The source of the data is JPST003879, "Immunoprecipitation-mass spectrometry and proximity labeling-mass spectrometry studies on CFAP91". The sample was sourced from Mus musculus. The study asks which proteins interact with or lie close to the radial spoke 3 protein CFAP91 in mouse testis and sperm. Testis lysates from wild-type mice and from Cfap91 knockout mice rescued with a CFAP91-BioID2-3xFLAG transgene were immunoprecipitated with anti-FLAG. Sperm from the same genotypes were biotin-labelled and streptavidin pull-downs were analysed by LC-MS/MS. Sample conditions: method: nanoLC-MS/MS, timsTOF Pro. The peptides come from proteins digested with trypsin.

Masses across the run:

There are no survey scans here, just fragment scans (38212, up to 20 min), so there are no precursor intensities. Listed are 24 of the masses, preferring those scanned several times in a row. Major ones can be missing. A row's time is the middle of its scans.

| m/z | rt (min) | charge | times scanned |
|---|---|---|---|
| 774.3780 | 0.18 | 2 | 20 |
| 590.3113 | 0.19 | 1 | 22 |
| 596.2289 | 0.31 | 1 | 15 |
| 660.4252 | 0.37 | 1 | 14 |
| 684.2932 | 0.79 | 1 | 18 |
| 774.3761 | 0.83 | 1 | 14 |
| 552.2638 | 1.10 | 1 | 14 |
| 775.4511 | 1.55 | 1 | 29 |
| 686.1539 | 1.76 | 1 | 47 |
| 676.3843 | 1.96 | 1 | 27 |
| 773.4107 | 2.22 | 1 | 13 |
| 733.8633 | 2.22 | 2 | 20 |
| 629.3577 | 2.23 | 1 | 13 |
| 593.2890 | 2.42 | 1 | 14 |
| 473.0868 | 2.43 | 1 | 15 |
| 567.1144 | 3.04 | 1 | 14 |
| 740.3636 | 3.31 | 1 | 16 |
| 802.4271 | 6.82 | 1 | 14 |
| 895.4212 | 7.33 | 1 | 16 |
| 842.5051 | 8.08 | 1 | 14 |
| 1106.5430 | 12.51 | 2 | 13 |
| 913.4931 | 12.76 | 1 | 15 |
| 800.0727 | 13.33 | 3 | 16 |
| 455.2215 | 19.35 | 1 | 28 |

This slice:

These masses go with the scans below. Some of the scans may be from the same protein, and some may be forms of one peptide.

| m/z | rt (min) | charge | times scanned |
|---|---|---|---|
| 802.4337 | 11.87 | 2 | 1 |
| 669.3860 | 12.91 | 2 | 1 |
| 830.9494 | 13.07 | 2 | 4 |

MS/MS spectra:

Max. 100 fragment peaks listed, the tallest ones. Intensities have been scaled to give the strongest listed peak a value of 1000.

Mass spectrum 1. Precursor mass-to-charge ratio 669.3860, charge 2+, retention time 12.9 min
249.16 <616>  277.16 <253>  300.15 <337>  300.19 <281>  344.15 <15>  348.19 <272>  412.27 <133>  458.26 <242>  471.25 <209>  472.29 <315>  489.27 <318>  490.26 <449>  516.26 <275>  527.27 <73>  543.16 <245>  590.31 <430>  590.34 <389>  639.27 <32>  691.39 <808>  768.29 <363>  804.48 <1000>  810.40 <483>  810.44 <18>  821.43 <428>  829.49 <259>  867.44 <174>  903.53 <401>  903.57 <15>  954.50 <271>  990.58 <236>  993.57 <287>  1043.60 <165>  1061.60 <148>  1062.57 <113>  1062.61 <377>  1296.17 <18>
Peak annotations:
m/z 590.34: y6
m/z 691.39: y7
m/z 804.48: y8
m/z 903.53: y9
m/z 990.58: y10
m/z 1061.60: y11
m/z 277.16: b2
m/z 348.19: b3
m/z 1043.60: y11-H2O
m/z 249.16: a2
m/z 300.19: int. SVL
Peptide candidates: {"LYASVLTGSLVSK": "very high, 99%"}

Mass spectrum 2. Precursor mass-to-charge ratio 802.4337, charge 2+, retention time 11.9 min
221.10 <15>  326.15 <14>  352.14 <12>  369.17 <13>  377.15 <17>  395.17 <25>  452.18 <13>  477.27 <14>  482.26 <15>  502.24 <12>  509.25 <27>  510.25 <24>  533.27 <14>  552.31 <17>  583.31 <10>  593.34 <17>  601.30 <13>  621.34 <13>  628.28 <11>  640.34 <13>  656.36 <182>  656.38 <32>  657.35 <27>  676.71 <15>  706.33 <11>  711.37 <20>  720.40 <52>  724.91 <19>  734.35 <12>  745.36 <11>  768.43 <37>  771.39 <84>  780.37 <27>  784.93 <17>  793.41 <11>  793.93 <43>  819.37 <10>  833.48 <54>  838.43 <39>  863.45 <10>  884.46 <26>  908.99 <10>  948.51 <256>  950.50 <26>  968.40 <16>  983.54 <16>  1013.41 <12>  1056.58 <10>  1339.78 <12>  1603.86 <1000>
Peak annotations:
m/z 656.36: y6
m/z 771.39: y7
m/z 884.46: y8
m/z 983.54: y9
m/z 395.17: b3
m/z 621.34: b5
m/z 720.40: b6
m/z 833.48: b7
m/z 948.51: b8
m/z 724.91: y13-H2O++
m/z 377.15: b3-H2O
m/z 593.34: a5
m/z 793.93: parent-NH3++
m/z 1603.86: parent
Peptide candidates: {"HEQILVLDPPSDLK": "high, 90%"}

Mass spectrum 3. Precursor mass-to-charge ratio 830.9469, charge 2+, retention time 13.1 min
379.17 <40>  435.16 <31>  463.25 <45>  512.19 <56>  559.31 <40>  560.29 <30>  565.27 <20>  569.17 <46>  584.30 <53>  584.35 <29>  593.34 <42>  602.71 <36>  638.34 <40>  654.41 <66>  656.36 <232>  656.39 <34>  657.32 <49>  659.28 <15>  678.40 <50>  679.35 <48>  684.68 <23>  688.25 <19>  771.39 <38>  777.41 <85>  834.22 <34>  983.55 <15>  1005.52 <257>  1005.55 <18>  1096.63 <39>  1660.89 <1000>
Peak annotations:
m/z 559.31: y5
m/z 656.36: y6
m/z 771.39: y7
m/z 983.55: y9
m/z 1096.63: y10
m/z 565.27: b4
m/z 777.41: b6
m/z 1005.52: b8
m/z 638.34: y6-H2O
m/z 435.16: b3-NH3
m/z 1660.89: parent
Peptide candidates: {"[+57.0215]-HEQILVLDPPSDLK": "very low, 30%", "something else": "moderate, 70%"}

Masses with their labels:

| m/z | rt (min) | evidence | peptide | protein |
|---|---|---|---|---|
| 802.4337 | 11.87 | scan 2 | HEQILVLDPPSDLK | Vapa |
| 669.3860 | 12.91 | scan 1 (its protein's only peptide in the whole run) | LYASVLTGSLVSK | Alg8 (rests on one peptide) |
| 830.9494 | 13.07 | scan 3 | [+57.0215]-HEQILVLDPPSDLK (only a guess) | Vapa, if the peptide is right |